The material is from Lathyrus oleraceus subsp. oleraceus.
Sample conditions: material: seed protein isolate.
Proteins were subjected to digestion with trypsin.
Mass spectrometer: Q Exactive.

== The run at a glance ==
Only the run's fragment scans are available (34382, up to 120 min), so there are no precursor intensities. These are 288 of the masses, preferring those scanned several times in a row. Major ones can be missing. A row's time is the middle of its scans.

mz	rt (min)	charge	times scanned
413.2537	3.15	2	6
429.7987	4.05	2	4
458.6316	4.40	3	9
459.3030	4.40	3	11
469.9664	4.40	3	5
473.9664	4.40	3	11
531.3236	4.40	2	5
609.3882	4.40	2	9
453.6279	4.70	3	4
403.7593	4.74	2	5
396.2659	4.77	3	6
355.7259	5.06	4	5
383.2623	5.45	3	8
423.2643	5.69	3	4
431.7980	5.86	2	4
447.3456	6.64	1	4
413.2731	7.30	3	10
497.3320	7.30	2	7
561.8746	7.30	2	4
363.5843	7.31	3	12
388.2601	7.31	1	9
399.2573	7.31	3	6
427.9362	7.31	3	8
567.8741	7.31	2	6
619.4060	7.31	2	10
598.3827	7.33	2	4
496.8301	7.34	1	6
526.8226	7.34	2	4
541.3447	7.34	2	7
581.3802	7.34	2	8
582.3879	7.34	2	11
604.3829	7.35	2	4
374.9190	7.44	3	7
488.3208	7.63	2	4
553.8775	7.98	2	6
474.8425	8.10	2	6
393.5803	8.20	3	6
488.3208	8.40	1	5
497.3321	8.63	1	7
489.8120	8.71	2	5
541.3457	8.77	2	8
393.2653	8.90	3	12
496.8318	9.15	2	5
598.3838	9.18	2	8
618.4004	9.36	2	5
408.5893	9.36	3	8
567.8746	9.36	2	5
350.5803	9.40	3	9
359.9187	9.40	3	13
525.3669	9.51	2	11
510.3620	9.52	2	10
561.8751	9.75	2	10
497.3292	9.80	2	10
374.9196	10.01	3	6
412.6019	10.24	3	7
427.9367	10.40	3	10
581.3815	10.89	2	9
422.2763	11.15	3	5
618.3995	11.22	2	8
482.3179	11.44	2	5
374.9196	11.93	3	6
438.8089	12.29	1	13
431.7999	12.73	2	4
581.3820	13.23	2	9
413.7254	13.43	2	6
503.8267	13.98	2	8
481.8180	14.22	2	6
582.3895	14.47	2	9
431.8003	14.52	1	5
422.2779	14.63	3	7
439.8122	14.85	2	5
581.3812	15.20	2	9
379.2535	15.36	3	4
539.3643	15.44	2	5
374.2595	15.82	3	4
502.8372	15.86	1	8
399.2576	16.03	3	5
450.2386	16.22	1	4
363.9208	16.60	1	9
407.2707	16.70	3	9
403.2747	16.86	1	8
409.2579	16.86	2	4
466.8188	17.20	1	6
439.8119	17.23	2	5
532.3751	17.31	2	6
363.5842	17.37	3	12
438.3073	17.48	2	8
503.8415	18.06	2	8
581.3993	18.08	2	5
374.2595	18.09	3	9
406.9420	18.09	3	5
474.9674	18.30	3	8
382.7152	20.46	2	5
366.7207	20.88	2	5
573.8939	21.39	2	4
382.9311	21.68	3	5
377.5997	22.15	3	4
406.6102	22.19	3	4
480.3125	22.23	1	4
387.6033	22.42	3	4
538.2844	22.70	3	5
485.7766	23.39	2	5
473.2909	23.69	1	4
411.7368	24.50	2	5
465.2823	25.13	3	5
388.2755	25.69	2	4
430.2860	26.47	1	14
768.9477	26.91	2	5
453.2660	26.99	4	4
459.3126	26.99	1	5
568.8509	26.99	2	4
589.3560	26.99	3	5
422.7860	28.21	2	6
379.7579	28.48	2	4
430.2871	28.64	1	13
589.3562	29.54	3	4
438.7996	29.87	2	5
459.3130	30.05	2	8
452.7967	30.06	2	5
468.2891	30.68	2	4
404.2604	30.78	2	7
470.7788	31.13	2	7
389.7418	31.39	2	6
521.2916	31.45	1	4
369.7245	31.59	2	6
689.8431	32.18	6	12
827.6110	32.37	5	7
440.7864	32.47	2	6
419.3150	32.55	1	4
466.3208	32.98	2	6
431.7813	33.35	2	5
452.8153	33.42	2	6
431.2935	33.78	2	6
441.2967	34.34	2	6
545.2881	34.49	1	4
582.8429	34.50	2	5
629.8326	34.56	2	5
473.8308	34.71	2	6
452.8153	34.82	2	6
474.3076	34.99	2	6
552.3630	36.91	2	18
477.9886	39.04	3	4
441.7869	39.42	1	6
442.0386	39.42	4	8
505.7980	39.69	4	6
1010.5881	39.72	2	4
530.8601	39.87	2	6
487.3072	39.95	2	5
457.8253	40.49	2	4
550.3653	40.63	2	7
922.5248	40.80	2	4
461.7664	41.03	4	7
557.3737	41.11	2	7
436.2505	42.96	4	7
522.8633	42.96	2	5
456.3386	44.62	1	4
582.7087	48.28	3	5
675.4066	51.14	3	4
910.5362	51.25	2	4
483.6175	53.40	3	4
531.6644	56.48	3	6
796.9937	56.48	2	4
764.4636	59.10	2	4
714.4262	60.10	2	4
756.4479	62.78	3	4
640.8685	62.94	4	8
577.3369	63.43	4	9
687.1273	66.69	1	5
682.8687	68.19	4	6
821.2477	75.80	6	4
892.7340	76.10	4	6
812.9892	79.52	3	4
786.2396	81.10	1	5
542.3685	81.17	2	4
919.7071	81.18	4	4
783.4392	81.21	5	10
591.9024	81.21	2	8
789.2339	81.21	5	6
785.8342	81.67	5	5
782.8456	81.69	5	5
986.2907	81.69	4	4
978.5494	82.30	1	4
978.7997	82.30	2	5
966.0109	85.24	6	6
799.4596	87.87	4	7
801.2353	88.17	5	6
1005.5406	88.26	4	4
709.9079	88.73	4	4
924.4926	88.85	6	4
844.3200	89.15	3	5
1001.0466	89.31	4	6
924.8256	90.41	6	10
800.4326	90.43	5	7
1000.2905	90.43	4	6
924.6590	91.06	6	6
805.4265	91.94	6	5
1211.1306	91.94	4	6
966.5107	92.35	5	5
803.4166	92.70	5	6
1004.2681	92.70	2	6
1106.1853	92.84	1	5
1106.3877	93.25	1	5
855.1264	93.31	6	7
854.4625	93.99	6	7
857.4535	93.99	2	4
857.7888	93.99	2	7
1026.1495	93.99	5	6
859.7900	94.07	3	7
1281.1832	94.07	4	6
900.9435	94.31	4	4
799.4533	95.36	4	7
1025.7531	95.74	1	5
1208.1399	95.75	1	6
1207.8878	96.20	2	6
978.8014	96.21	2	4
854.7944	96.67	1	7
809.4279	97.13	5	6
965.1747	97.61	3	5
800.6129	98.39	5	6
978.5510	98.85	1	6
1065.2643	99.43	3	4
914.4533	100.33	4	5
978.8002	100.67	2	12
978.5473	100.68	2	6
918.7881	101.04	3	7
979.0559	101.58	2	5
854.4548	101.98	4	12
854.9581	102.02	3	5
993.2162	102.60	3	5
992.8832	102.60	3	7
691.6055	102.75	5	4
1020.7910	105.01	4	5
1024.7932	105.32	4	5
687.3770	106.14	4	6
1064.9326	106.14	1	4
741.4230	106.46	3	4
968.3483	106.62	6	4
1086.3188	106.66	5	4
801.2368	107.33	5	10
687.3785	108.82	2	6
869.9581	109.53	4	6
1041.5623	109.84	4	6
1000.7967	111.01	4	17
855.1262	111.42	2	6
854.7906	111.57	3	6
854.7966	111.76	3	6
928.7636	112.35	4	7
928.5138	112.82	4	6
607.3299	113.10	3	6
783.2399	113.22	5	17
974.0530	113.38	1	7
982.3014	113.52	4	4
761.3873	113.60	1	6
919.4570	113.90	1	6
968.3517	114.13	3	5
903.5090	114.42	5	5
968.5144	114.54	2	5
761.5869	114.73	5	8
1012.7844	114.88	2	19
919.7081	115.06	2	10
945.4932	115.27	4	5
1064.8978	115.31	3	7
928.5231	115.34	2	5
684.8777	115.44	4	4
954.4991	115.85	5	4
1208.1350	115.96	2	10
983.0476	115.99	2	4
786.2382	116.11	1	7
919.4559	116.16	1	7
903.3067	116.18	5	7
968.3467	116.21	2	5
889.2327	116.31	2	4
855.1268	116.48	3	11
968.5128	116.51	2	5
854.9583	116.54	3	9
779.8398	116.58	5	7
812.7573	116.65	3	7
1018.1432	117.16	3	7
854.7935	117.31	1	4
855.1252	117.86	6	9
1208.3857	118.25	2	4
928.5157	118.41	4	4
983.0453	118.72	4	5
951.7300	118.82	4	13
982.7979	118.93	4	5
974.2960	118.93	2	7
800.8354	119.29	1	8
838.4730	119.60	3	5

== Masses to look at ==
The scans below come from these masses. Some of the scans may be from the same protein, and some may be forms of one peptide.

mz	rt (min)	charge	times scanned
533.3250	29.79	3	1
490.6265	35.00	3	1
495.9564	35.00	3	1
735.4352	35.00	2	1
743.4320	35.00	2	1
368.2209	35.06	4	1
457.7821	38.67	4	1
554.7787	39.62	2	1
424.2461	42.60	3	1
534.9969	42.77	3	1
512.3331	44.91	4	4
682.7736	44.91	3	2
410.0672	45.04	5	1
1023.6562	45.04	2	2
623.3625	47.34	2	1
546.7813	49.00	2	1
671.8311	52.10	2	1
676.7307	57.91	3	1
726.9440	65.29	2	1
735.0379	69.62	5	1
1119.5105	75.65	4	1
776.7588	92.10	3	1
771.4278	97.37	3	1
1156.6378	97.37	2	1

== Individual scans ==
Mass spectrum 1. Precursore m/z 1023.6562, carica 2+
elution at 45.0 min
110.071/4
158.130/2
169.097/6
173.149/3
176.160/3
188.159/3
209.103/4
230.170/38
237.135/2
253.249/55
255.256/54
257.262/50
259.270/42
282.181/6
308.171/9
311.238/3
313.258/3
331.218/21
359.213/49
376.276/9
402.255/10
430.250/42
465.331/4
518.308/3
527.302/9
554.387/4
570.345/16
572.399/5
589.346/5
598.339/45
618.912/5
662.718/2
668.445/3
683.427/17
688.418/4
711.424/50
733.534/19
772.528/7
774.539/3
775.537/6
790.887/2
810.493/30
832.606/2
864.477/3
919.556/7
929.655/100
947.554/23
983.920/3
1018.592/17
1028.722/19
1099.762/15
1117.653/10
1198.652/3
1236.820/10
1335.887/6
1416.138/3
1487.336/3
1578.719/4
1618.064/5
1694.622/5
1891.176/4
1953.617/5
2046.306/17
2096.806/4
Suggested sequence: [TMT6plex]-EAPAIVHAVPVK[TMT6plex]K[TMT6plex]
Assignment confidence: 99%
Other candidates: none found
Protein: Cupin type-1 domain-containing protein (KIW84_024656, A0A9D5BCZ9)
Identified fragments: 110.071 = imm(H) | 169.097 = internal AP | 209.103 = internal HA | 230.170 = intact tag | 237.135 = internal VH | 282.181 = internal PAI | 308.171 = internal VHA | 331.218 = a1 | 359.213 = b1 | 376.276 = y1 | 402.255 = a2 | 430.250 = b2 | 518.308 = internal PAIVH | 527.302 = b3 | 554.387 = internal PVK[TMT6plex] | 570.345 = a4 | 589.346 = internal PAIVHA | 598.339 = b4 | 618.912 = y7++ | 668.445 = y8++ | 683.427 = a5 | 711.424 = b5 | 733.534 = y2 | 810.493 = b6 | 832.606 = y3 | 919.556 = a7 | 929.655 = y4 | 947.554 = b7 | 1018.592 = b8 | 1028.722 = y5 | 1099.762 = y6 | 1117.653 = b9 | 1236.820 = y7 | 1335.887 = y8 | 2046.306 = precursor

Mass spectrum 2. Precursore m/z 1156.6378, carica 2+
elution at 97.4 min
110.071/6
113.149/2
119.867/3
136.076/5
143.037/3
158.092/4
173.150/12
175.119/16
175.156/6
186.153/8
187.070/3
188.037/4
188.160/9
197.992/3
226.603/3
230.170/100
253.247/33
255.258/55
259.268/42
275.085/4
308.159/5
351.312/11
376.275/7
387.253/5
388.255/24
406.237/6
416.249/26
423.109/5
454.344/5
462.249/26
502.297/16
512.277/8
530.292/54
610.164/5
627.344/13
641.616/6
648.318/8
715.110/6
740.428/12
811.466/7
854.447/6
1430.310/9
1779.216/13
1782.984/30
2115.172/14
Suggested sequence: [TMT6plex]-WNPLATEIAVVLQGEGMVR
Assignment confidence: 90%
Other candidates: none found
Protein: Cupin type-1 domain-containing protein (KIW84_024656, A0A9D5BCZ9)
Identified fragments: 158.092 = y1-NH3 | 175.119 = y1 | 230.170 = intact tag | 388.255 = a1 | 416.249 = b1 | 462.249 = y4 | 502.297 = a2 | 512.277 = b2-H2O | 530.292 = b2 | 627.344 = b3 | 648.318 = y6 | 740.428 = b4 | 811.466 = b5 | 1782.984 = y17

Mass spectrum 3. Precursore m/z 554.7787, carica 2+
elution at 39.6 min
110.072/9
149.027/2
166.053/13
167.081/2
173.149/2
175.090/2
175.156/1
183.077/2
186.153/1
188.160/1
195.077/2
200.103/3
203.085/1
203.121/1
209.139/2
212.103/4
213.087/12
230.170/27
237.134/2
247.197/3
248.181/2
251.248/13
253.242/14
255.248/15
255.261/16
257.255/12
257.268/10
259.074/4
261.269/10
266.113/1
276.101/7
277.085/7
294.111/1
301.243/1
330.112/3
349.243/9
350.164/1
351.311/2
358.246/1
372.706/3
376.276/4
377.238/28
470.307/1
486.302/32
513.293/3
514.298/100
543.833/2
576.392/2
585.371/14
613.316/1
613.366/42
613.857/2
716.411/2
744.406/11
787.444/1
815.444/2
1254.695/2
Suggested sequence: [TMT6plex]-FHVMAQM[Oxidation]
Assignment confidence: 99%
Other candidates: none found
Protein: Cupin type-1 domain-containing protein (KIW84_024656, A0A9D5BCZ9)
Identified fragments: 110.072 = imm(H) | 166.053 = y1 | 175.090 = internal MA-CO | 200.103 = internal AQ | 203.085 = internal MA | 209.139 = internal HV-CO | 230.170 = intact tag | 237.134 = internal HV | 276.101 = y2-H2O | 277.085 = y2-NH3 | 294.111 = y2 | 349.243 = a1 | 372.706 = b4++ | 377.238 = b1 | 486.302 = a2 | 514.298 = b2 | 585.371 = a3 | 613.366 = b3 | 716.411 = a4 | 744.406 = b4 | 787.444 = a5 | 815.444 = b5

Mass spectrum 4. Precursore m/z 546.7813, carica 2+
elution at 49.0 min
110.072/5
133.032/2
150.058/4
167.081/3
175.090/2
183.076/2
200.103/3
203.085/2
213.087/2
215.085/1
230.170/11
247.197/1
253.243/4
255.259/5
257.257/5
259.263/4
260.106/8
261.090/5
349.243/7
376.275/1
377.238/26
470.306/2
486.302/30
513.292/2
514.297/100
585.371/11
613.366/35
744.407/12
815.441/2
Compared with scan 3, this peptide measures about 15.99 Da lighter. Recurring here: scan 3's b1, b2, b3, b4 and b5. Moved by the same mass: that scan's y1 to 150.058.
Suggested sequence: [TMT6plex]-FHVMAQM
Assignment confidence: 99%
Other candidates: none found
Protein: Cupin type-1 domain-containing protein (KIW84_024656, A0A9D5BCZ9)
Identified fragments: 110.072 = imm(H) | 150.058 = y1 | 175.090 = internal MA-CO | 200.103 = internal AQ | 203.085 = internal MA | 230.170 = intact tag | 260.106 = y2-H2O | 261.090 = y2-NH3 | 349.243 = a1 | 377.238 = b1 | 486.302 = a2 | 514.297 = b2 | 585.371 = a3 | 613.366 = b3 | 744.407 = b4 | 815.441 = b5

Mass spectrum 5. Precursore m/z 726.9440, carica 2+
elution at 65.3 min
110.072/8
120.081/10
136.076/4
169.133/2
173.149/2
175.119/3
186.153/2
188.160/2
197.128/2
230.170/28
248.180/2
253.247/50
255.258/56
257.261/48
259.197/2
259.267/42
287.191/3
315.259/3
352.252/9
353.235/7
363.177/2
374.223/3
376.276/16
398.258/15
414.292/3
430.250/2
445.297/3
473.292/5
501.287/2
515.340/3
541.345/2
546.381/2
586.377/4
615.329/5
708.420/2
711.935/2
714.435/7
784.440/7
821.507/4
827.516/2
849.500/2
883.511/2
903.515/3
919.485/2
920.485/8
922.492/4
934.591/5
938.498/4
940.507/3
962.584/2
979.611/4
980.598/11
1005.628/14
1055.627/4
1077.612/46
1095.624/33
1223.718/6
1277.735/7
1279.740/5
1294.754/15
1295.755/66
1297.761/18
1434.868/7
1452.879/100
Suggested sequence: [TMT6plex]-GSVLQILDK[TMT6plex], carrying a sodium ion in place of a proton (+21.982 Da) at an undetermined site
Assignment confidence: 40%
Other candidates: none found
Protein: Cupin type-1 domain-containing protein (KIW84_024656, A0A9D5BCZ9), if the peptide is right
Identified fragments: 230.170 = intact tag | 259.197 = a1 | 287.191 = b1 | 374.223 = b2 | 376.276 = y1 | 445.297 = a3 | 473.292 = b3 | 586.377 = b4 | 714.435 = b5 | 827.516 = b6 | 849.500 = y5-H2O | 962.584 = y6-H2O | 980.598 = y6 | 1077.612 = b8 | 1452.879 = precursor

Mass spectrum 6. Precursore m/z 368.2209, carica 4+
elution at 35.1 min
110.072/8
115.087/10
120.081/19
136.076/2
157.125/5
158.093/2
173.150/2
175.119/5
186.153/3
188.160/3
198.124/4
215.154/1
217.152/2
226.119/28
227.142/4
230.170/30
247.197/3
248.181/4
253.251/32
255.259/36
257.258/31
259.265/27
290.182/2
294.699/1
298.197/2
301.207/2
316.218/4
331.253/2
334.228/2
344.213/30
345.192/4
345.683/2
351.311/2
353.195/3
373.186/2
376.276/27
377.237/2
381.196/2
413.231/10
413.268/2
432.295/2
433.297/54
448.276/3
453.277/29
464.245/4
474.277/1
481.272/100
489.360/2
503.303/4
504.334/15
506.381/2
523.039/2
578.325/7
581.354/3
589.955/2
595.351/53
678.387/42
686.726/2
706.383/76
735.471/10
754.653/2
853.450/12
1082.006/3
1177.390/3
Suggested sequence: [TMT6plex]-NHPQFLAGK[TMT6plex]
Assignment confidence: 99%
Other candidates: none found
Protein: Cupin type-1 domain-containing protein (KIW84_024656, A0A9D5BCZ9)
Identified fragments: 110.072 = imm(H) | 120.081 = imm(F) | 198.124 = internal PQ-CO | 217.152 = y2++ | 226.119 = internal PQ | 230.170 = intact tag | 316.218 = a1 | 344.213 = b1 | 373.186 = internal PQF | 376.276 = y1 | 433.297 = y2 | 453.277 = a2 | 464.245 = b2-NH3 | 481.272 = b2 | 504.334 = y3 | 578.325 = b3 | 678.387 = a4 | 706.383 = b4 | 853.450 = b5

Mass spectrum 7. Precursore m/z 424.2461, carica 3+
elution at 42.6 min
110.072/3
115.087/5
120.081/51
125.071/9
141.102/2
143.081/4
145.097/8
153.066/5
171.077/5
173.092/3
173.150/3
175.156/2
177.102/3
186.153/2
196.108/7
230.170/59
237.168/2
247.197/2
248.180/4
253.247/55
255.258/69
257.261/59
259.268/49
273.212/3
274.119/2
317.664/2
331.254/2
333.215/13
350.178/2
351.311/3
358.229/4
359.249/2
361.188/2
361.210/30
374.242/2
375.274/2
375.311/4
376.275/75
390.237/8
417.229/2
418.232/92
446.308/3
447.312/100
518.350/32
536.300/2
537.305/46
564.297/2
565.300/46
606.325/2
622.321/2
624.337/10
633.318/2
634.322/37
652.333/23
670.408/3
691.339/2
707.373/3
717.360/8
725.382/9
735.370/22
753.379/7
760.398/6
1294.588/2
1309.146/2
Suggested sequence: [TMT6plex]-MGFSTAAK[TMT6plex]
Assignment confidence: 99%
Other candidates: none found
Protein: Cupin type-1 domain-containing protein (KIW84_024656, A0A9D5BCZ9)
Identified fragments: 115.087 = internal AA-CO | 120.081 = imm(F) | 143.081 = internal AA | 145.097 = internal TA-CO | 173.092 = internal TA | 230.170 = intact tag | 333.215 = a1 | 359.249 = y1-NH3 | 361.210 = b1 | 376.275 = y1 | 390.237 = a2 | 418.232 = b2 | 447.312 = y2 | 518.350 = y3 | 537.305 = a3 | 565.300 = b3 | 624.337 = a4 | 634.322 = b4-H2O | 652.333 = b4 | 725.382 = a5 | 735.370 = b5-H2O | 753.379 = b5

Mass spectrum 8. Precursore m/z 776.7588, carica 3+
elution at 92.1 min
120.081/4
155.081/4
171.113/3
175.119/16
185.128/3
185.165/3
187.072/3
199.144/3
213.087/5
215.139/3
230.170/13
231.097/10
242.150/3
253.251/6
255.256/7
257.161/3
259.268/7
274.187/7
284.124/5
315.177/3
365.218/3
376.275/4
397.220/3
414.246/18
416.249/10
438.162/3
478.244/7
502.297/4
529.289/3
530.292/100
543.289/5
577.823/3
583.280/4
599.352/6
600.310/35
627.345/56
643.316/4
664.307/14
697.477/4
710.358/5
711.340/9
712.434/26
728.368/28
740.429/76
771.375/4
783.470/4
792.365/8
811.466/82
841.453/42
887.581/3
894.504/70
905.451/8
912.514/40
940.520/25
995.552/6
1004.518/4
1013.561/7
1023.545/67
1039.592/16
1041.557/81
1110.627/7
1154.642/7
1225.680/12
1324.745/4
Compared with scan 2, the neutral mass is about 15.99 Da heavier. Recurring here: that scan's b1, b2, b3, b4, b5 and y1. Shifted by that mass: that scan's y4 to 478.244, y6 to 664.307.
Suggested sequence: [TMT6plex]-WNPLATEIAVVLQGEGM[Oxidation]VR
Assignment confidence: 99%
Other candidates: none found
Protein: Cupin type-1 domain-containing protein (KIW84_024656, A0A9D5BCZ9)
Identified fragments: 171.113 = internal AV | 175.119 = y1 | 185.128 = internal LA | 187.072 = internal GE | 199.144 = internal VV | 213.087 = internal TE-H2O | 230.170 = intact tag | 231.097 = internal TE | 242.150 = internal LQ | 257.161 = y2-NH3 | 274.187 = y2 | 414.246 = y4-CH4SO | 416.249 = b1 | 478.244 = y4 | 502.297 = a2 | 530.292 = b2 | 543.289 = y10-H2O++ | 599.352 = a3 | 600.310 = y6-CH4SO | 627.345 = b3 | 664.307 = y6 | 712.434 = a4 | 728.368 = y7-CH4SO | 740.429 = b4 | 783.470 = a5 | 792.365 = y7 | 811.466 = b5 | 841.453 = y8-CH4SO | 894.504 = b6-H2O | 905.451 = y8 | 912.514 = b6 | 940.520 = y9-CH4SO | 1004.518 = y9 | 1013.561 = a7 | 1023.545 = b7-H2O | 1039.592 = y10-CH4SO | 1041.557 = b7 | 1110.627 = y11-CH4SO | 1154.642 = b8 | 1225.680 = b9 | 1324.745 = b10

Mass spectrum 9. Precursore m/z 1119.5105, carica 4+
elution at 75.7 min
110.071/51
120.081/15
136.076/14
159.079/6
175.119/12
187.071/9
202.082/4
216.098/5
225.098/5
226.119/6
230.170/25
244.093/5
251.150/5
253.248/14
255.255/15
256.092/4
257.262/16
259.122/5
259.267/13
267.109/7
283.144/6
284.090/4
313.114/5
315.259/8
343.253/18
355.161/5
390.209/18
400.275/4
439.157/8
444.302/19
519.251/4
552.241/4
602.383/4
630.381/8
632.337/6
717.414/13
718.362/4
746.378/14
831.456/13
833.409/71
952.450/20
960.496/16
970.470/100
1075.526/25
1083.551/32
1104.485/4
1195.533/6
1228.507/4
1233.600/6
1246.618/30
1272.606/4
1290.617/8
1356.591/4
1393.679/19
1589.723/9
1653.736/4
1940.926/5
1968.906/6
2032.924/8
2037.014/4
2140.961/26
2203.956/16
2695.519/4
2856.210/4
Suggested sequence: [+229.1629]-LTWSNEDGTGTM[+15.9949]DIHEGDVC[+45.9877]SLGEGSVFYIHSNLESQR
Assignment confidence: 90%
Other candidates: none found
Protein: Cupin type-1 domain-containing protein (KIW84_024656, A0A9D5BCZ9)
Identified fragments: 110.071 = imm(H) | 120.081 = imm(F) | 136.076 = imm(Y) | 175.119 = y1 | 187.071 = internal EG | 202.082 = internal SN | 216.098 = internal SQ | 225.098 = internal HS | 230.170 = intact tag | 244.093 = internal NE | 251.150 = internal IH | 267.109 = internal HE | 315.259 = a1 | 343.253 = b1 | 390.209 = y3 | 439.157 = internal HEGD | 444.302 = b2 | 519.251 = y4 | 602.383 = a3 | 630.381 = b3 | 632.337 = y5 | 717.414 = b4 | 746.378 = y6 | 831.456 = b5 | 833.409 = y7 | 960.496 = b6 | 970.470 = y8 | 1075.526 = b7 | 1083.551 = y9 | 1233.600 = b9 | 1246.618 = y10 | 1272.606 = b10-H2O | 1290.617 = b10 | 1393.679 = y11 | 1589.723 = b13-CH4SO | 1653.736 = b13 | 1968.906 = b16-CH4SO | 2032.924 = b16 | 2140.961 = b18-CH4SO

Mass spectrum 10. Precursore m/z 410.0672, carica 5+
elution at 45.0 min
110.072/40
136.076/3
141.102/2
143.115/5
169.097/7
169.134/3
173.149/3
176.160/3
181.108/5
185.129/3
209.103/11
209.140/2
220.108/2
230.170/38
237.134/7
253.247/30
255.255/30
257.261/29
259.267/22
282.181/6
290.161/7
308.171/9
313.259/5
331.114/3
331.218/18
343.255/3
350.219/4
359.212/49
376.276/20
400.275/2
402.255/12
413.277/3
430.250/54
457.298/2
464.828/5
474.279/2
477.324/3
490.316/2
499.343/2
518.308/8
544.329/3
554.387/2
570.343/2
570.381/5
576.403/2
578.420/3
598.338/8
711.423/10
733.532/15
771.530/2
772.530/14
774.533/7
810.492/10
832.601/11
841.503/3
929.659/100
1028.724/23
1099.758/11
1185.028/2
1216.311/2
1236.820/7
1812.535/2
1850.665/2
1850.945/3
The same neutral mass as scan 1, in a different charge state and at about the same time. The peaks in common include that scan's b6, y1, y2, y3, y4, y5, y6 and y7.
Suggested sequence: [TMT6plex]-EAPAIVHAVPVK[TMT6plex]K[TMT6plex]
Assignment confidence: 99%
Other candidates: none found
Protein: Cupin type-1 domain-containing protein (KIW84_024656, A0A9D5BCZ9)
Identified fragments: 110.072 = imm(H) | 141.102 = internal AP-CO | 169.097 = internal AP | 181.108 = internal HA-CO | 185.129 = internal AI | 209.103 = internal HA | 209.140 = internal VH-CO | 230.170 = intact tag | 237.134 = internal VH | 282.181 = internal PAI | 308.171 = internal VHA | 331.218 = a1 | 350.219 = internal IVH | 359.212 = b1 | 376.276 = y1 | 402.255 = a2 | 430.250 = b2 | 474.279 = b7++ | 518.308 = internal PAIVH | 554.387 = internal PVK[TMT6plex] | 570.343 = a4 | 598.338 = b4 | 711.423 = b5 | 733.532 = y2 | 810.492 = b6 | 832.601 = y3 | 929.659 = y4 | 1028.724 = y5 | 1099.758 = y6 | 1236.820 = y7

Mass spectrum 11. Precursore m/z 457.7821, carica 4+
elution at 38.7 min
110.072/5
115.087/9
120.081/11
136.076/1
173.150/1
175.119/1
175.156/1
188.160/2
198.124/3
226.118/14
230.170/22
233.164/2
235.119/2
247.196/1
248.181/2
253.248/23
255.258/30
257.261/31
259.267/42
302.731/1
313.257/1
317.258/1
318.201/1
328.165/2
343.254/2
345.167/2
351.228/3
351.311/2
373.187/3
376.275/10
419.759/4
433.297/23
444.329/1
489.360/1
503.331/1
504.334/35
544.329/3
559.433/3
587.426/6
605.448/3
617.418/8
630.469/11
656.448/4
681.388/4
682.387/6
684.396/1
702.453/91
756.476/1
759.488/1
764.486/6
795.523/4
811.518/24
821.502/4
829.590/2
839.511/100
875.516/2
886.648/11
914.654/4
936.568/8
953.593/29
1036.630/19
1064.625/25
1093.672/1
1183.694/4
Relative to scan 6, this peptide measures about 358.24 Da heavier. Recurring here: that scan's y1, y2 and y3. Shifted by that mass: that scan's b1 to 702.453 (b2 here), b2 to 839.511 (b3 here), b3 to 936.568 (b4 here), b4 to 1064.625 (b5 here).
Suggested sequence: [TMT6plex]-K[TMT6plex]N[Deamidated]HPQFLAGK[TMT6plex]
Assignment confidence: 99%
Other candidates: none found
Protein: Cupin type-1 domain-containing protein (KIW84_024656, A0A9D5BCZ9)
Identified fragments: 110.072 = imm(H) | 120.081 = imm(F) | 198.124 = internal PQ-CO | 226.118 = internal PQ | 230.170 = intact tag | 235.119 = internal HP | 373.187 = internal PQF | 376.275 = y1 | 433.297 = y2 | 504.334 = y3 | 559.433 = a1 | 587.426 = b1 | 617.418 = y4 | 702.453 = b2 | 764.486 = y5 | 811.518 = a3 | 821.502 = b3-H2O | 839.511 = b3 | 875.516 = y6-NH3 | 936.568 = b4 | 1036.630 = a5 | 1064.625 = b5

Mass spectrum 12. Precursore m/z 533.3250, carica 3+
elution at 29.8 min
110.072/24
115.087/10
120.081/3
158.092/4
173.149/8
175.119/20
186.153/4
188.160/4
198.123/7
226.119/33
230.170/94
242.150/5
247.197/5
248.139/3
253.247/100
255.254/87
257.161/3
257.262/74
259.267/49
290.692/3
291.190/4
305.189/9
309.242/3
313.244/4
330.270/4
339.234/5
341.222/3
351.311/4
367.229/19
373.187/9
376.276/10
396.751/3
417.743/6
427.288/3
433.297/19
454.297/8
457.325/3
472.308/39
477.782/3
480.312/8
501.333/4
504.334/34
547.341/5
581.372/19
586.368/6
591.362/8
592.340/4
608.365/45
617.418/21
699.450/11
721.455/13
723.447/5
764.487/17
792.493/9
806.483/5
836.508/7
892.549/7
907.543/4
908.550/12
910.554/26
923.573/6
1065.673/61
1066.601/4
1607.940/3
Relative to scan 6, this peptide measures about 128.10 Da heavier. Recurring here: scan 6's y1, y2 and y3. Moved by the same mass: that scan's b1 to 472.308 (b2 here).
Suggested sequence: K[TMT6plex]NHPQFLAGK[TMT6plex]
Assignment confidence: 80%
Other candidates: [TMT6plex]-KNHPQFLAGK[TMT6plex] (prob. 15%)
The site of the modification is ambiguous.
Protein: Cupin type-1 domain-containing protein (KIW84_024656, A0A9D5BCZ9)
Identified fragments under the best match: 110.072 = imm(H) | 120.081 = imm(F) | 230.170 = intact tag | 242.150 = internal LAG | 305.189 = b3++ | 330.270 = a1 | 373.187 = internal PQF | 376.276 = y1 | 417.743 = b5++ | 433.297 = y2 | 454.297 = b2-H2O | 472.308 = b2 | 504.334 = y3 | 581.372 = a3 | 591.362 = b3-H2O | 592.340 = b3-NH3 | 617.418 = y4 | 764.487 = y5 | 892.549 = y6

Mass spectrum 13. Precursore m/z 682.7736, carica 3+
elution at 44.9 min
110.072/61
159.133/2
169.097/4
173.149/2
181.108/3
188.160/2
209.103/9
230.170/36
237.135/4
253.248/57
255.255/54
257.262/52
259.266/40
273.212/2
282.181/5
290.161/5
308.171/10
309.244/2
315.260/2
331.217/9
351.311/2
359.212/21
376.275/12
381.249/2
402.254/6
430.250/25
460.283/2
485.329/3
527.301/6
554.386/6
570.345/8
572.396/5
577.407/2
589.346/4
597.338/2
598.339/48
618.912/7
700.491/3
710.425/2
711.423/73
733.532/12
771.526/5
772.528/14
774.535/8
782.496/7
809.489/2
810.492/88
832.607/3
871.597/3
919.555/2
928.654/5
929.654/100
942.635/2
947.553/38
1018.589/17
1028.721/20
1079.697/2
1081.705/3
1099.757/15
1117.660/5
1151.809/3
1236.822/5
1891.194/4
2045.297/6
The same neutral mass as scan 10, at another charge and at about the same time. Shared peaks include that scan's b6, y1, y2, y3, y4, y5, y6 and y7.
Suggested sequence: [TMT6plex]-EAPAIVHAVPVK[TMT6plex]K[TMT6plex]
Assignment confidence: 99%
Other candidates: none found
Protein: Cupin type-1 domain-containing protein (KIW84_024656, A0A9D5BCZ9)
Identified fragments: 110.072 = imm(H) | 169.097 = internal AP | 181.108 = internal HA-CO | 209.103 = internal HA | 230.170 = intact tag | 237.135 = internal VH | 282.181 = internal PAI | 308.171 = internal VHA | 331.217 = a1 | 359.212 = b1 | 376.275 = y1 | 381.249 = internal PAIV | 402.254 = a2 | 430.250 = b2 | 527.301 = b3 | 554.386 = internal PVK[TMT6plex] | 570.345 = a4 | 589.346 = internal PAIVHA | 598.339 = b4 | 618.912 = y7++ | 711.423 = b5 | 733.532 = y2 | 782.496 = a6 | 810.492 = b6 | 832.607 = y3 | 919.555 = a7 | 929.654 = y4 | 947.553 = b7 | 1018.589 = b8 | 1028.721 = y5 | 1099.757 = y6 | 1117.660 = b9 | 1236.822 = y7

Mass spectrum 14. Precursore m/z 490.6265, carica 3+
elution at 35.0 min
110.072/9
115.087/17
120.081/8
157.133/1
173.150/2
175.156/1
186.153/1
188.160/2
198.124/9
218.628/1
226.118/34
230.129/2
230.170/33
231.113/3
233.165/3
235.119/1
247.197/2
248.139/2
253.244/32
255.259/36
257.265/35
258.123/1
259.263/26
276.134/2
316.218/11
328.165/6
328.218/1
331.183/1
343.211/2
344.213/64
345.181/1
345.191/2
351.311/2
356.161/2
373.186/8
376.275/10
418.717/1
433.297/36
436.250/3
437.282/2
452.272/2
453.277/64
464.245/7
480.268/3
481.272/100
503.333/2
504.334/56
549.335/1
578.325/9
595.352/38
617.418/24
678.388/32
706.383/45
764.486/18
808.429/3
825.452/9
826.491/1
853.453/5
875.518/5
Same neutral mass as scan 6, at another charge and at about the same time. Recurring here: that scan's b1, b2, b3, b4, b5, y1, y2 and y3.
Suggested sequence: [TMT6plex]-NHPQFLAGK[TMT6plex]
Assignment confidence: 99%
Other candidates: none found
Protein: Cupin type-1 domain-containing protein (KIW84_024656, A0A9D5BCZ9)
Identified fragments: 110.072 = imm(H) | 120.081 = imm(F) | 198.124 = internal PQ-CO | 226.118 = internal PQ | 230.170 = intact tag | 235.119 = internal HP | 248.139 = internal QF-CO | 276.134 = internal QF | 316.218 = a1 | 344.213 = b1 | 345.181 = b4-NH3++ | 373.186 = internal PQF | 376.275 = y1 | 418.717 = b5-NH3++ | 433.297 = y2 | 453.277 = a2 | 464.245 = b2-NH3 | 481.272 = b2 | 504.334 = y3 | 578.325 = b3 | 617.418 = y4 | 678.388 = a4 | 706.383 = b4 | 764.486 = y5 | 825.452 = a5 | 853.453 = b5 | 875.518 = y6-NH3

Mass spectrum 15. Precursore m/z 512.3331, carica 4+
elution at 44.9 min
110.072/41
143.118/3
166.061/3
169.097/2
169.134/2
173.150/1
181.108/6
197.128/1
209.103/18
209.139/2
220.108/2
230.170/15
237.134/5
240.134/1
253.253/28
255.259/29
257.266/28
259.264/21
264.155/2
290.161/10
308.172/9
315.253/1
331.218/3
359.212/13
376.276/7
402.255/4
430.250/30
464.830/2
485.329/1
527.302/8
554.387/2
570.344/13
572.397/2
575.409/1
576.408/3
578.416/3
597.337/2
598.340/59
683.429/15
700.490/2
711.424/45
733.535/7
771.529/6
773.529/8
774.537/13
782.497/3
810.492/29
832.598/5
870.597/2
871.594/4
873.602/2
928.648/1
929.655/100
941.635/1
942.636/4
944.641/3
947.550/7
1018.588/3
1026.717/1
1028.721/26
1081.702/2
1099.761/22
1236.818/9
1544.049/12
Same neutral mass as scan 10, at another charge and at about the same time. The peaks in common include scan 10's b6, y1, y2, y3, y4, y5, y6 and y7.
Suggested sequence: [TMT6plex]-EAPAIVHAVPVK[TMT6plex]K[TMT6plex]
Assignment confidence: 99%
Other candidates: none found
Protein: Cupin type-1 domain-containing protein (KIW84_024656, A0A9D5BCZ9)
Identified fragments: 110.072 = imm(H) | 169.097 = internal AP | 169.134 = internal VP-CO | 181.108 = internal HA-CO | 197.128 = internal VP | 209.103 = internal HA | 209.139 = internal VH-CO | 230.170 = intact tag | 237.134 = internal VH | 240.134 = internal APA | 308.172 = internal VHA | 331.218 = a1 | 359.212 = b1 | 376.276 = y1 | 402.255 = a2 | 430.250 = b2 | 527.302 = b3 | 554.387 = internal PVK[TMT6plex] | 570.344 = a4 | 598.340 = b4 | 683.429 = a5 | 711.424 = b5 | 733.535 = y2 | 782.497 = a6 | 810.492 = b6 | 832.598 = y3 | 929.655 = y4 | 947.550 = b7 | 1018.588 = b8 | 1028.721 = y5 | 1099.761 = y6 | 1236.818 = y7

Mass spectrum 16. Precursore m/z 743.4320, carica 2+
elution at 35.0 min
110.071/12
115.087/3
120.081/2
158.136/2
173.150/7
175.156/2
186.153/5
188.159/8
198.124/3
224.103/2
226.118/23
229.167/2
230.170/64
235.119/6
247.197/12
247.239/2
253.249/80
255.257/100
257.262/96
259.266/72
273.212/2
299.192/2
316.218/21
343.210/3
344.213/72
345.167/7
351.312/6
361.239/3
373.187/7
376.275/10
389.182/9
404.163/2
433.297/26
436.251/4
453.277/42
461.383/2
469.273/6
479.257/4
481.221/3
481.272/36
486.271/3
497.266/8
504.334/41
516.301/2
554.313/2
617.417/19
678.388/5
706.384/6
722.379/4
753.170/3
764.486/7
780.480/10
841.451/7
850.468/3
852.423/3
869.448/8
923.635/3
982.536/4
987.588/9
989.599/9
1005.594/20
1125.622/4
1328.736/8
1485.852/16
Against scan 14, the neutral mass is about 15.99 Da heavier. Recurring here: scan 14's b1, b2, y1, y2, y3, y4 and y5. Shifted by that mass: that scan's b4 to 722.379, b5 to 869.448.
Suggested sequence: [TMT6plex]-NHP[Oxidation]QFLAGK[TMT6plex]
Assignment confidence: 70%
Other candidates: none found
Protein: Cupin type-1 domain-containing protein (KIW84_024656, A0A9D5BCZ9), if the peptide is right
Identified fragments: 110.071 = imm(H) | 120.081 = imm(F) | 230.170 = intact tag | 316.218 = a1 | 344.213 = b1 | 376.275 = y1 | 389.182 = internal P[Oxidation]QF | 433.297 = y2 | 453.277 = a2 | 481.272 = b2 | 504.334 = y3 | 617.417 = y4 | 722.379 = b4 | 764.486 = y5 | 841.451 = a5 | 852.423 = b5-NH3 | 869.448 = b5 | 982.536 = b6 | 1005.594 = y7 | 1125.622 = y8-NH3 | 1485.852 = precursor

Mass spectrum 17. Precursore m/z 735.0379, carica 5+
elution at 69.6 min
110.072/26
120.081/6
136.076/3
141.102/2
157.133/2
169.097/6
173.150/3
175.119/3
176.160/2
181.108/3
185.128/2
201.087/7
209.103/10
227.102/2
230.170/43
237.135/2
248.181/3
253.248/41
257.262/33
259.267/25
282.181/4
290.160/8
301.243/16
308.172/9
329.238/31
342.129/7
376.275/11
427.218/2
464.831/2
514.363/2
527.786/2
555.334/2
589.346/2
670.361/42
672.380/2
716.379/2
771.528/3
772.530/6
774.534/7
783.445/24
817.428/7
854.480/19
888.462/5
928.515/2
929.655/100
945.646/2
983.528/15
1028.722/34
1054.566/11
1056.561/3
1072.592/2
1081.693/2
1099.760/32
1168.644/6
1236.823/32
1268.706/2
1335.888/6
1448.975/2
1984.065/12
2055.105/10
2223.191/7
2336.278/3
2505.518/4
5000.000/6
Against scan 15, this peptide measures about 1624.85 Da heavier. Recurring here: that scan's y1, y4, y5, y6 and y7. Shifted by that mass: that scan's b1 to 1984.065 (b14 here), b2 to 2055.105 (b15 here), b4 to 2223.191 (b17 here), b5 to 2336.278 (b18 here).
Suggested sequence: [TMT6plex]-VPEDLAEAITDNK[TMT6plex]EAPAIVHAVPVK[TMT6plex]K[TMT6plex]
Assignment confidence: 99%
Other candidates: none found
Protein: Cupin type-1 domain-containing protein (KIW84_024656, A0A9D5BCZ9)
Identified fragments: 110.072 = imm(H) | 141.102 = internal AP-CO | 157.133 = internal LA-CO | 169.097 = internal AP | 181.108 = internal HA-CO | 185.128 = internal LA | 201.087 = internal AE | 209.103 = internal HA | 227.102 = internal PE | 230.170 = intact tag | 237.135 = internal VH | 282.181 = internal PAI | 301.243 = a1 | 308.172 = internal VHA | 329.238 = b1 | 342.129 = internal PED | 376.275 = y1 | 555.334 = b3 | 589.346 = internal PAIVHA | 670.361 = b4 | 716.379 = internal DNK[TMT6plex]E | 783.445 = b5 | 854.480 = b6 | 929.655 = y4 | 983.528 = b7 | 1028.722 = y5 | 1054.566 = b8 | 1099.760 = y6 | 1168.644 = b18++ | 1236.823 = y7 | 1335.888 = y8 | 1448.975 = y9 | 1984.065 = b14 | 2055.105 = b15 | 2223.191 = b17 | 2336.278 = b18

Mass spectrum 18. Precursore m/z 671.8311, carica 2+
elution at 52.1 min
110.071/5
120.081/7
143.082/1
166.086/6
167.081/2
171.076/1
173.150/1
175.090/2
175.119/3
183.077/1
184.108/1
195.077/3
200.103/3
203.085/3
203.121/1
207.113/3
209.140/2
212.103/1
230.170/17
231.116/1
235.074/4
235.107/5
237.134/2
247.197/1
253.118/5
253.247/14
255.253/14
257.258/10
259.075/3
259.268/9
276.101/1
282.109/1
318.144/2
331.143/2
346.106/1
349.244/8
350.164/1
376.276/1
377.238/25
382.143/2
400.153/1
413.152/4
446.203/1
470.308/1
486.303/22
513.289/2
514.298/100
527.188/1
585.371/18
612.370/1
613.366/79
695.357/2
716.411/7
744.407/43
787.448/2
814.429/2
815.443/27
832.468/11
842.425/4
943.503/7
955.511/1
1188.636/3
Relative to scan 3, this peptide measures about 234.10 Da heavier. Shared peaks include that scan's b1, b2, b3, b4 and b5. Moved by the same mass: scan 3's y1 to 400.153 (y3 here).
Suggested sequence: [TMT6plex]-FHVMAQM[Oxidation]SF
Assignment confidence: 99%
Other candidates: none found
Protein: Cupin type-1 domain-containing protein (KIW84_024656, A0A9D5BCZ9)
Identified fragments: 110.071 = imm(H) | 120.081 = imm(F) | 166.086 = y1 | 175.090 = internal MA-CO | 200.103 = internal AQ | 203.085 = internal MA | 203.121 = internal VM-CO | 209.140 = internal HV-CO | 230.170 = intact tag | 231.116 = internal VM | 235.074 = internal M[Oxidation]S | 235.107 = y2-H2O | 237.134 = internal HV | 253.118 = y2 | 276.101 = internal QM[Oxidation] | 331.143 = internal MAQ | 349.244 = a1 | 377.238 = b1 | 382.143 = y3-H2O | 400.153 = y3 | 486.303 = a2 | 514.298 = b2 | 585.371 = a3 | 613.366 = b3 | 716.411 = a4 | 744.407 = b4 | 787.448 = a5 | 815.443 = b5 | 943.503 = b6

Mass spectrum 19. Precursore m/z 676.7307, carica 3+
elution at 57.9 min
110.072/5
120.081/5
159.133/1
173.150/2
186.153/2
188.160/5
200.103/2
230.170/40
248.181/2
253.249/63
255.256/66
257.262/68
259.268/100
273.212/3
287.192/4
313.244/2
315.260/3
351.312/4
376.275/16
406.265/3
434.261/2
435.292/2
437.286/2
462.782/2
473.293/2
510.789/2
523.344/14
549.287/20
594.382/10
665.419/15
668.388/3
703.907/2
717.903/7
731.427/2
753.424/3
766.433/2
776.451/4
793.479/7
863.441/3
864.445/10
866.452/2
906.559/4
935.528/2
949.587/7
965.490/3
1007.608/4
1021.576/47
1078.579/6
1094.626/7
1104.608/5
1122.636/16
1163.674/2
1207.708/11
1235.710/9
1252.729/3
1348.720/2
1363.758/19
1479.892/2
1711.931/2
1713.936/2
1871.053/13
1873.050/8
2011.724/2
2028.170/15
Suggested sequence: [TMT6plex]-GFDK[TMT6plex]N[Deamidated]TIQAAFK[TMT6plex]
Assignment confidence: 99%
Other candidates: none found
Protein: Cupin type-1 domain-containing protein (KIW84_024656, A0A9D5BCZ9)
Identified fragments: 120.081 = imm(F) | 230.170 = intact tag | 287.192 = b1 | 376.275 = y1 | 406.265 = a2 | 434.261 = b2 | 523.344 = y2 | 549.287 = b3 | 594.382 = y3 | 665.419 = y4 | 717.903 = b9++ | 753.424 = b10++ | 776.451 = y5-NH3 | 793.479 = y5 | 1007.608 = y7 | 1021.576 = b5 | 1104.608 = b6-H2O | 1207.708 = a7 | 1235.710 = b7 | 1363.758 = b8 | 1479.892 = y9 | 2028.170 = precursor

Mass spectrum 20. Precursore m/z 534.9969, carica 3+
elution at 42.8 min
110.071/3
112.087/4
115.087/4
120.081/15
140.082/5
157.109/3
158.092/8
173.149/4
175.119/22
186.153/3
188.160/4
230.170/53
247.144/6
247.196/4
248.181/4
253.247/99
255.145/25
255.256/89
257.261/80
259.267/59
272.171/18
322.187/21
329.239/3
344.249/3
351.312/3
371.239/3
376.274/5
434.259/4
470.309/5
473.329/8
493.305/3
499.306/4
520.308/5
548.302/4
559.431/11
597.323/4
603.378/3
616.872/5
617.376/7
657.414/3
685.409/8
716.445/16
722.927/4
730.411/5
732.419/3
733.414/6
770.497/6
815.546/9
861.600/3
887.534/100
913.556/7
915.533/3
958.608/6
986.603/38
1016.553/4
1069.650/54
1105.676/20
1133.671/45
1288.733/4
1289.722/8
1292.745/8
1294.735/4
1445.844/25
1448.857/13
Suggested sequence: [TMT6plex]-K[TMT6plex]QGDVFVVPR
Assignment confidence: 99%
Other candidates: none found
Protein: Cupin type-1 domain-containing protein (KIW84_024656, A0A9D5BCZ9)
Identified fragments: 112.087 = imm(R-NH3) | 120.081 = imm(F) | 157.109 = y1-H2O | 158.092 = y1-NH3 | 175.119 = y1 | 230.170 = intact tag | 255.145 = y2-NH3 | 272.171 = y2 | 371.239 = y3 | 470.309 = y4 | 559.431 = a1 | 616.872 = b7++ | 617.376 = y5 | 716.445 = y6 | 887.534 = b4 | 958.608 = a5 | 986.603 = b5 | 1016.553 = y9 | 1105.676 = a6 | 1133.671 = b6

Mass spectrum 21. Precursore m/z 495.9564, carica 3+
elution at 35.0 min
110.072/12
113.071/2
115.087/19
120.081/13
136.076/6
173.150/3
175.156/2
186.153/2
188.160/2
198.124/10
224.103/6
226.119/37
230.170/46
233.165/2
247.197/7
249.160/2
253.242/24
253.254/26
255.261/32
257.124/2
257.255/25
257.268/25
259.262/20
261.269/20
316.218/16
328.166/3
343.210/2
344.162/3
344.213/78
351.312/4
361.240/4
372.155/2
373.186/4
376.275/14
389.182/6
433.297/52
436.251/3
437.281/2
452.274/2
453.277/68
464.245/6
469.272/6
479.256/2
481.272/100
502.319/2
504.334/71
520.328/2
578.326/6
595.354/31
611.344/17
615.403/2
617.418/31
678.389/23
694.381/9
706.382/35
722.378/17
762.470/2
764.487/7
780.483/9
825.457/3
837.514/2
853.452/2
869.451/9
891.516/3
Suggested sequence: none found

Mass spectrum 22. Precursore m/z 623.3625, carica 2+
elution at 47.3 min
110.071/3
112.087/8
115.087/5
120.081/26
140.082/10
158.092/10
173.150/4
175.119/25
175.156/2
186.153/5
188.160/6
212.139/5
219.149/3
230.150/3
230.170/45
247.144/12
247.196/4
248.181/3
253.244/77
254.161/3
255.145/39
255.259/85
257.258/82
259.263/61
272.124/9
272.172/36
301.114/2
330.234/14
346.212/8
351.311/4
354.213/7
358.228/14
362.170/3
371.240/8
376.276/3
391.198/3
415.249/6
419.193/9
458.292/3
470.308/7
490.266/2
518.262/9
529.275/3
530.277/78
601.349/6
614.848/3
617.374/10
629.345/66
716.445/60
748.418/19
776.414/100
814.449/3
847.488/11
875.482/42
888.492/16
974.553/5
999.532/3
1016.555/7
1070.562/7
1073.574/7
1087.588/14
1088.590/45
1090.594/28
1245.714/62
Compared with scan 20, this peptide measures about 357.26 Da lighter. Shared peaks include that scan's y1, y2, y3, y4, y5 and y6. Shifted by that mass: that scan's b4 to 530.277 (b3 here), b5 to 629.345 (b4 here), b6 to 776.414 (b5 here).
Suggested sequence: [TMT6plex]-QGDVFVVPR
Assignment confidence: 99%
Other candidates: none found
Protein: Cupin type-1 domain-containing protein (KIW84_024656, A0A9D5BCZ9)
Identified fragments: 112.087 = imm(R-NH3) | 120.081 = imm(F) | 158.092 = y1-NH3 | 175.119 = y1 | 219.149 = internal VF-CO | 230.170 = intact tag | 247.144 = internal VF | 254.161 = y2-H2O | 255.145 = y2-NH3 | 272.124 = internal GDV | 272.172 = y2 | 330.234 = a1 | 346.212 = internal VFV | 354.213 = y3-NH3 | 358.228 = b1 | 362.170 = internal DVF | 371.240 = y3 | 415.249 = b2 | 419.193 = internal GDVF | 470.308 = y4 | 530.277 = b3 | 601.349 = a4 | 614.848 = precursor-NH3++ | 617.374 = y5 | 629.345 = b4 | 716.445 = y6 | 748.418 = a5 | 776.414 = b5 | 814.449 = y7-NH3 | 847.488 = a6 | 875.482 = b6 | 888.492 = y8 | 974.553 = b7 | 1245.714 = precursor

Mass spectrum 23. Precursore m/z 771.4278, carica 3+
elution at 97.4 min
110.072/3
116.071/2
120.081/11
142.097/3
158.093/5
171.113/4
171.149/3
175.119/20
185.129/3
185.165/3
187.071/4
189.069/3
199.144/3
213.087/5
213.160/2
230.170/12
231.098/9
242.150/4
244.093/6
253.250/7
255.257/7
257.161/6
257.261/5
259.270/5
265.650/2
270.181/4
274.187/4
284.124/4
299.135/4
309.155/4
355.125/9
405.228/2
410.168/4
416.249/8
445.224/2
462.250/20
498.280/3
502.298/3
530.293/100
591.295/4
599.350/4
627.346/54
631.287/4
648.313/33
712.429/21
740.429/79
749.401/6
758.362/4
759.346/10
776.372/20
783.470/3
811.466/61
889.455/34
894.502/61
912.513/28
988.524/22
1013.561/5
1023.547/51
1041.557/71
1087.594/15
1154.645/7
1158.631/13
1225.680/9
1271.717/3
Same neutral mass as scan 2, in a different charge state and at about the same time. The peaks in common include that scan's b1, b2, b3, b4, b5, y1, y4 and y6.
Suggested sequence: [TMT6plex]-WNPLATEIAVVLQGEGMVR
Assignment confidence: 99%
Other candidates: none found
Protein: Cupin type-1 domain-containing protein (KIW84_024656, A0A9D5BCZ9)
Identified fragments: 158.093 = y1-NH3 | 171.113 = internal AV | 171.149 = internal VV-CO | 175.119 = y1 | 185.129 = internal LA | 185.165 = internal VL-CO | 187.071 = internal GE | 189.069 = internal GM | 199.144 = internal VV | 213.087 = internal TE-H2O | 213.160 = internal VL | 230.170 = intact tag | 231.098 = internal TE | 242.150 = internal LQ | 244.093 = internal GEG | 257.161 = y2-NH3 | 270.181 = internal AVV | 274.187 = y2 | 405.228 = y3 | 416.249 = b1 | 462.250 = y4 | 502.298 = a2 | 530.293 = b2 | 591.295 = y5 | 599.350 = a3 | 627.346 = b3 | 631.287 = y6-NH3 | 648.313 = y6 | 740.429 = b4 | 758.362 = y7-H2O | 759.346 = y7-NH3 | 776.372 = y7 | 783.470 = a5 | 811.466 = b5 | 889.455 = y8 | 894.502 = b6-H2O | 912.513 = b6 | 988.524 = y9 | 1013.561 = a7 | 1023.547 = b7-H2O | 1041.557 = b7 | 1087.594 = y10 | 1154.645 = b8 | 1158.631 = y11 | 1225.680 = b9 | 1271.717 = y12

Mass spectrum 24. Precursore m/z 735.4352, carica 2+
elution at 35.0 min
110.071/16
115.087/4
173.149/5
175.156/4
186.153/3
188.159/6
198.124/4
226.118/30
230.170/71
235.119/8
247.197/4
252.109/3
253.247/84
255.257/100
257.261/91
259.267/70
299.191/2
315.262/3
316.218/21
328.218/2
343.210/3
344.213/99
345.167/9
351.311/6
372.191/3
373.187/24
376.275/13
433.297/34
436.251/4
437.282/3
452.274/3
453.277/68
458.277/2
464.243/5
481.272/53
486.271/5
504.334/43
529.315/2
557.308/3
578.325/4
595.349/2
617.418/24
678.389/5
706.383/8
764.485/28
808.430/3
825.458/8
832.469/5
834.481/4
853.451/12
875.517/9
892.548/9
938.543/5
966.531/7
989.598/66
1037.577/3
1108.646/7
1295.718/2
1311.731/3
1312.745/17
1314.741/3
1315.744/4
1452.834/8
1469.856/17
Same neutral mass as scan 6, at another charge and at about the same time. Shared peaks include that scan's b1, b2, b3, b4, b5, y1, y2 and y3.
Suggested sequence: [TMT6plex]-NHPQFLAGK[TMT6plex]
Assignment confidence: 99%
Other candidates: none found
Protein: Cupin type-1 domain-containing protein (KIW84_024656, A0A9D5BCZ9)
Identified fragments: 110.071 = imm(H) | 198.124 = internal PQ-CO | 226.118 = internal PQ | 230.170 = intact tag | 235.119 = internal HP | 316.218 = a1 | 344.213 = b1 | 373.187 = internal PQF | 376.275 = y1 | 433.297 = y2 | 453.277 = a2 | 464.243 = b2-NH3 | 481.272 = b2 | 486.271 = internal PQFL | 504.334 = y3 | 557.308 = internal PQFLA | 578.325 = b3 | 617.418 = y4 | 678.389 = a4 | 706.383 = b4 | 764.485 = y5 | 825.458 = a5 | 853.451 = b5 | 875.517 = y6-NH3 | 892.548 = y6 | 938.543 = a6 | 966.531 = b6 | 989.598 = y7 | 1037.577 = b7 | 1469.856 = precursor

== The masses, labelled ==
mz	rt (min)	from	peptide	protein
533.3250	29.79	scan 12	K[TMT6plex]NHPQFLAGK[TMT6plex] (site uncertain)	Cupin type-1 domain-containing protein (A0A9D5BCZ9)
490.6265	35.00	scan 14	[TMT6plex]-NHPQFLAGK[TMT6plex]	Cupin type-1 domain-containing protein (A0A9D5BCZ9)
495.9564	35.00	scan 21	not assigned	-
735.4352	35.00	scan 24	[TMT6plex]-NHPQFLAGK[TMT6plex]	Cupin type-1 domain-containing protein (A0A9D5BCZ9)
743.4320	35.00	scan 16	[TMT6plex]-NHP[Oxidation]QFLAGK[TMT6plex] (uncertain)	Cupin type-1 domain-containing protein (A0A9D5BCZ9), if the peptide is right
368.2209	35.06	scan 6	[TMT6plex]-NHPQFLAGK[TMT6plex]	Cupin type-1 domain-containing protein (A0A9D5BCZ9)
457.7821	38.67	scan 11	[TMT6plex]-K[TMT6plex]N[Deamidated]HPQFLAGK[TMT6plex]	Cupin type-1 domain-containing protein (A0A9D5BCZ9)
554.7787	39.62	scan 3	[TMT6plex]-FHVMAQM[Oxidation]	Cupin type-1 domain-containing protein (A0A9D5BCZ9)
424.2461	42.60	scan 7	[TMT6plex]-MGFSTAAK[TMT6plex]	Cupin type-1 domain-containing protein (A0A9D5BCZ9)
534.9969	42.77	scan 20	[TMT6plex]-K[TMT6plex]QGDVFVVPR	Cupin type-1 domain-containing protein (A0A9D5BCZ9)
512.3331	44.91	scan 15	[TMT6plex]-EAPAIVHAVPVK[TMT6plex]K[TMT6plex]	Cupin type-1 domain-containing protein (A0A9D5BCZ9)
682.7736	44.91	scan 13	[TMT6plex]-EAPAIVHAVPVK[TMT6plex]K[TMT6plex]	Cupin type-1 domain-containing protein (A0A9D5BCZ9)
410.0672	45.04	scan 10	[TMT6plex]-EAPAIVHAVPVK[TMT6plex]K[TMT6plex]	Cupin type-1 domain-containing protein (A0A9D5BCZ9)
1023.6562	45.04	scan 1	[TMT6plex]-EAPAIVHAVPVK[TMT6plex]K[TMT6plex]	Cupin type-1 domain-containing protein (A0A9D5BCZ9)
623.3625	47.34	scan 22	[TMT6plex]-QGDVFVVPR	Cupin type-1 domain-containing protein (A0A9D5BCZ9)
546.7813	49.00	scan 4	[TMT6plex]-FHVMAQM	Cupin type-1 domain-containing protein (A0A9D5BCZ9)
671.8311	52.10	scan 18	[TMT6plex]-FHVMAQM[Oxidation]SF	Cupin type-1 domain-containing protein (A0A9D5BCZ9)
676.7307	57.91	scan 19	[TMT6plex]-GFDK[TMT6plex]N[Deamidated]TIQAAFK[TMT6plex]	Cupin type-1 domain-containing protein (A0A9D5BCZ9)
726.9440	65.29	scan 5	[TMT6plex]-GSVLQILDK[TMT6plex], carrying a sodium ion in place of a proton (+21.982 Da) at an undetermined site (only a guess)	Cupin type-1 domain-containing protein (A0A9D5BCZ9), if the peptide is right
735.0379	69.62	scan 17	[TMT6plex]-VPEDLAEAITDNK[TMT6plex]EAPAIVHAVPVK[TMT6plex]K[TMT6plex]	Cupin type-1 domain-containing protein (A0A9D5BCZ9)
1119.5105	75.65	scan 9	[+229.1629]-LTWSNEDGTGTM[+15.9949]DIHEGDVC[+45.9877]SLGEGSVFYIHSNLESQR	Cupin type-1 domain-containing protein (A0A9D5BCZ9)
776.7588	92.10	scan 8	[TMT6plex]-WNPLATEIAVVLQGEGM[Oxidation]VR	Cupin type-1 domain-containing protein (A0A9D5BCZ9)
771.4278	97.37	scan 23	[TMT6plex]-WNPLATEIAVVLQGEGMVR	Cupin type-1 domain-containing protein (A0A9D5BCZ9)
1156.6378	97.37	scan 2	[TMT6plex]-WNPLATEIAVVLQGEGMVR	Cupin type-1 domain-containing protein (A0A9D5BCZ9)

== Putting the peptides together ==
- Scans 1, 2, 3, 4, 6, 7, 8, 9, 10, 11, 12, 13, 14, 15, 17, 18, 19, 20, 22, 23 and 24: 12 peptides of Cupin type-1 domain-containing protein (KIW84_024656, A0A9D5BCZ9). These scans cover residues 110-147, 180-217, 294-312, 331-349 and 357-374 of its 822 residues. Scans 5 and 16 may belong here too.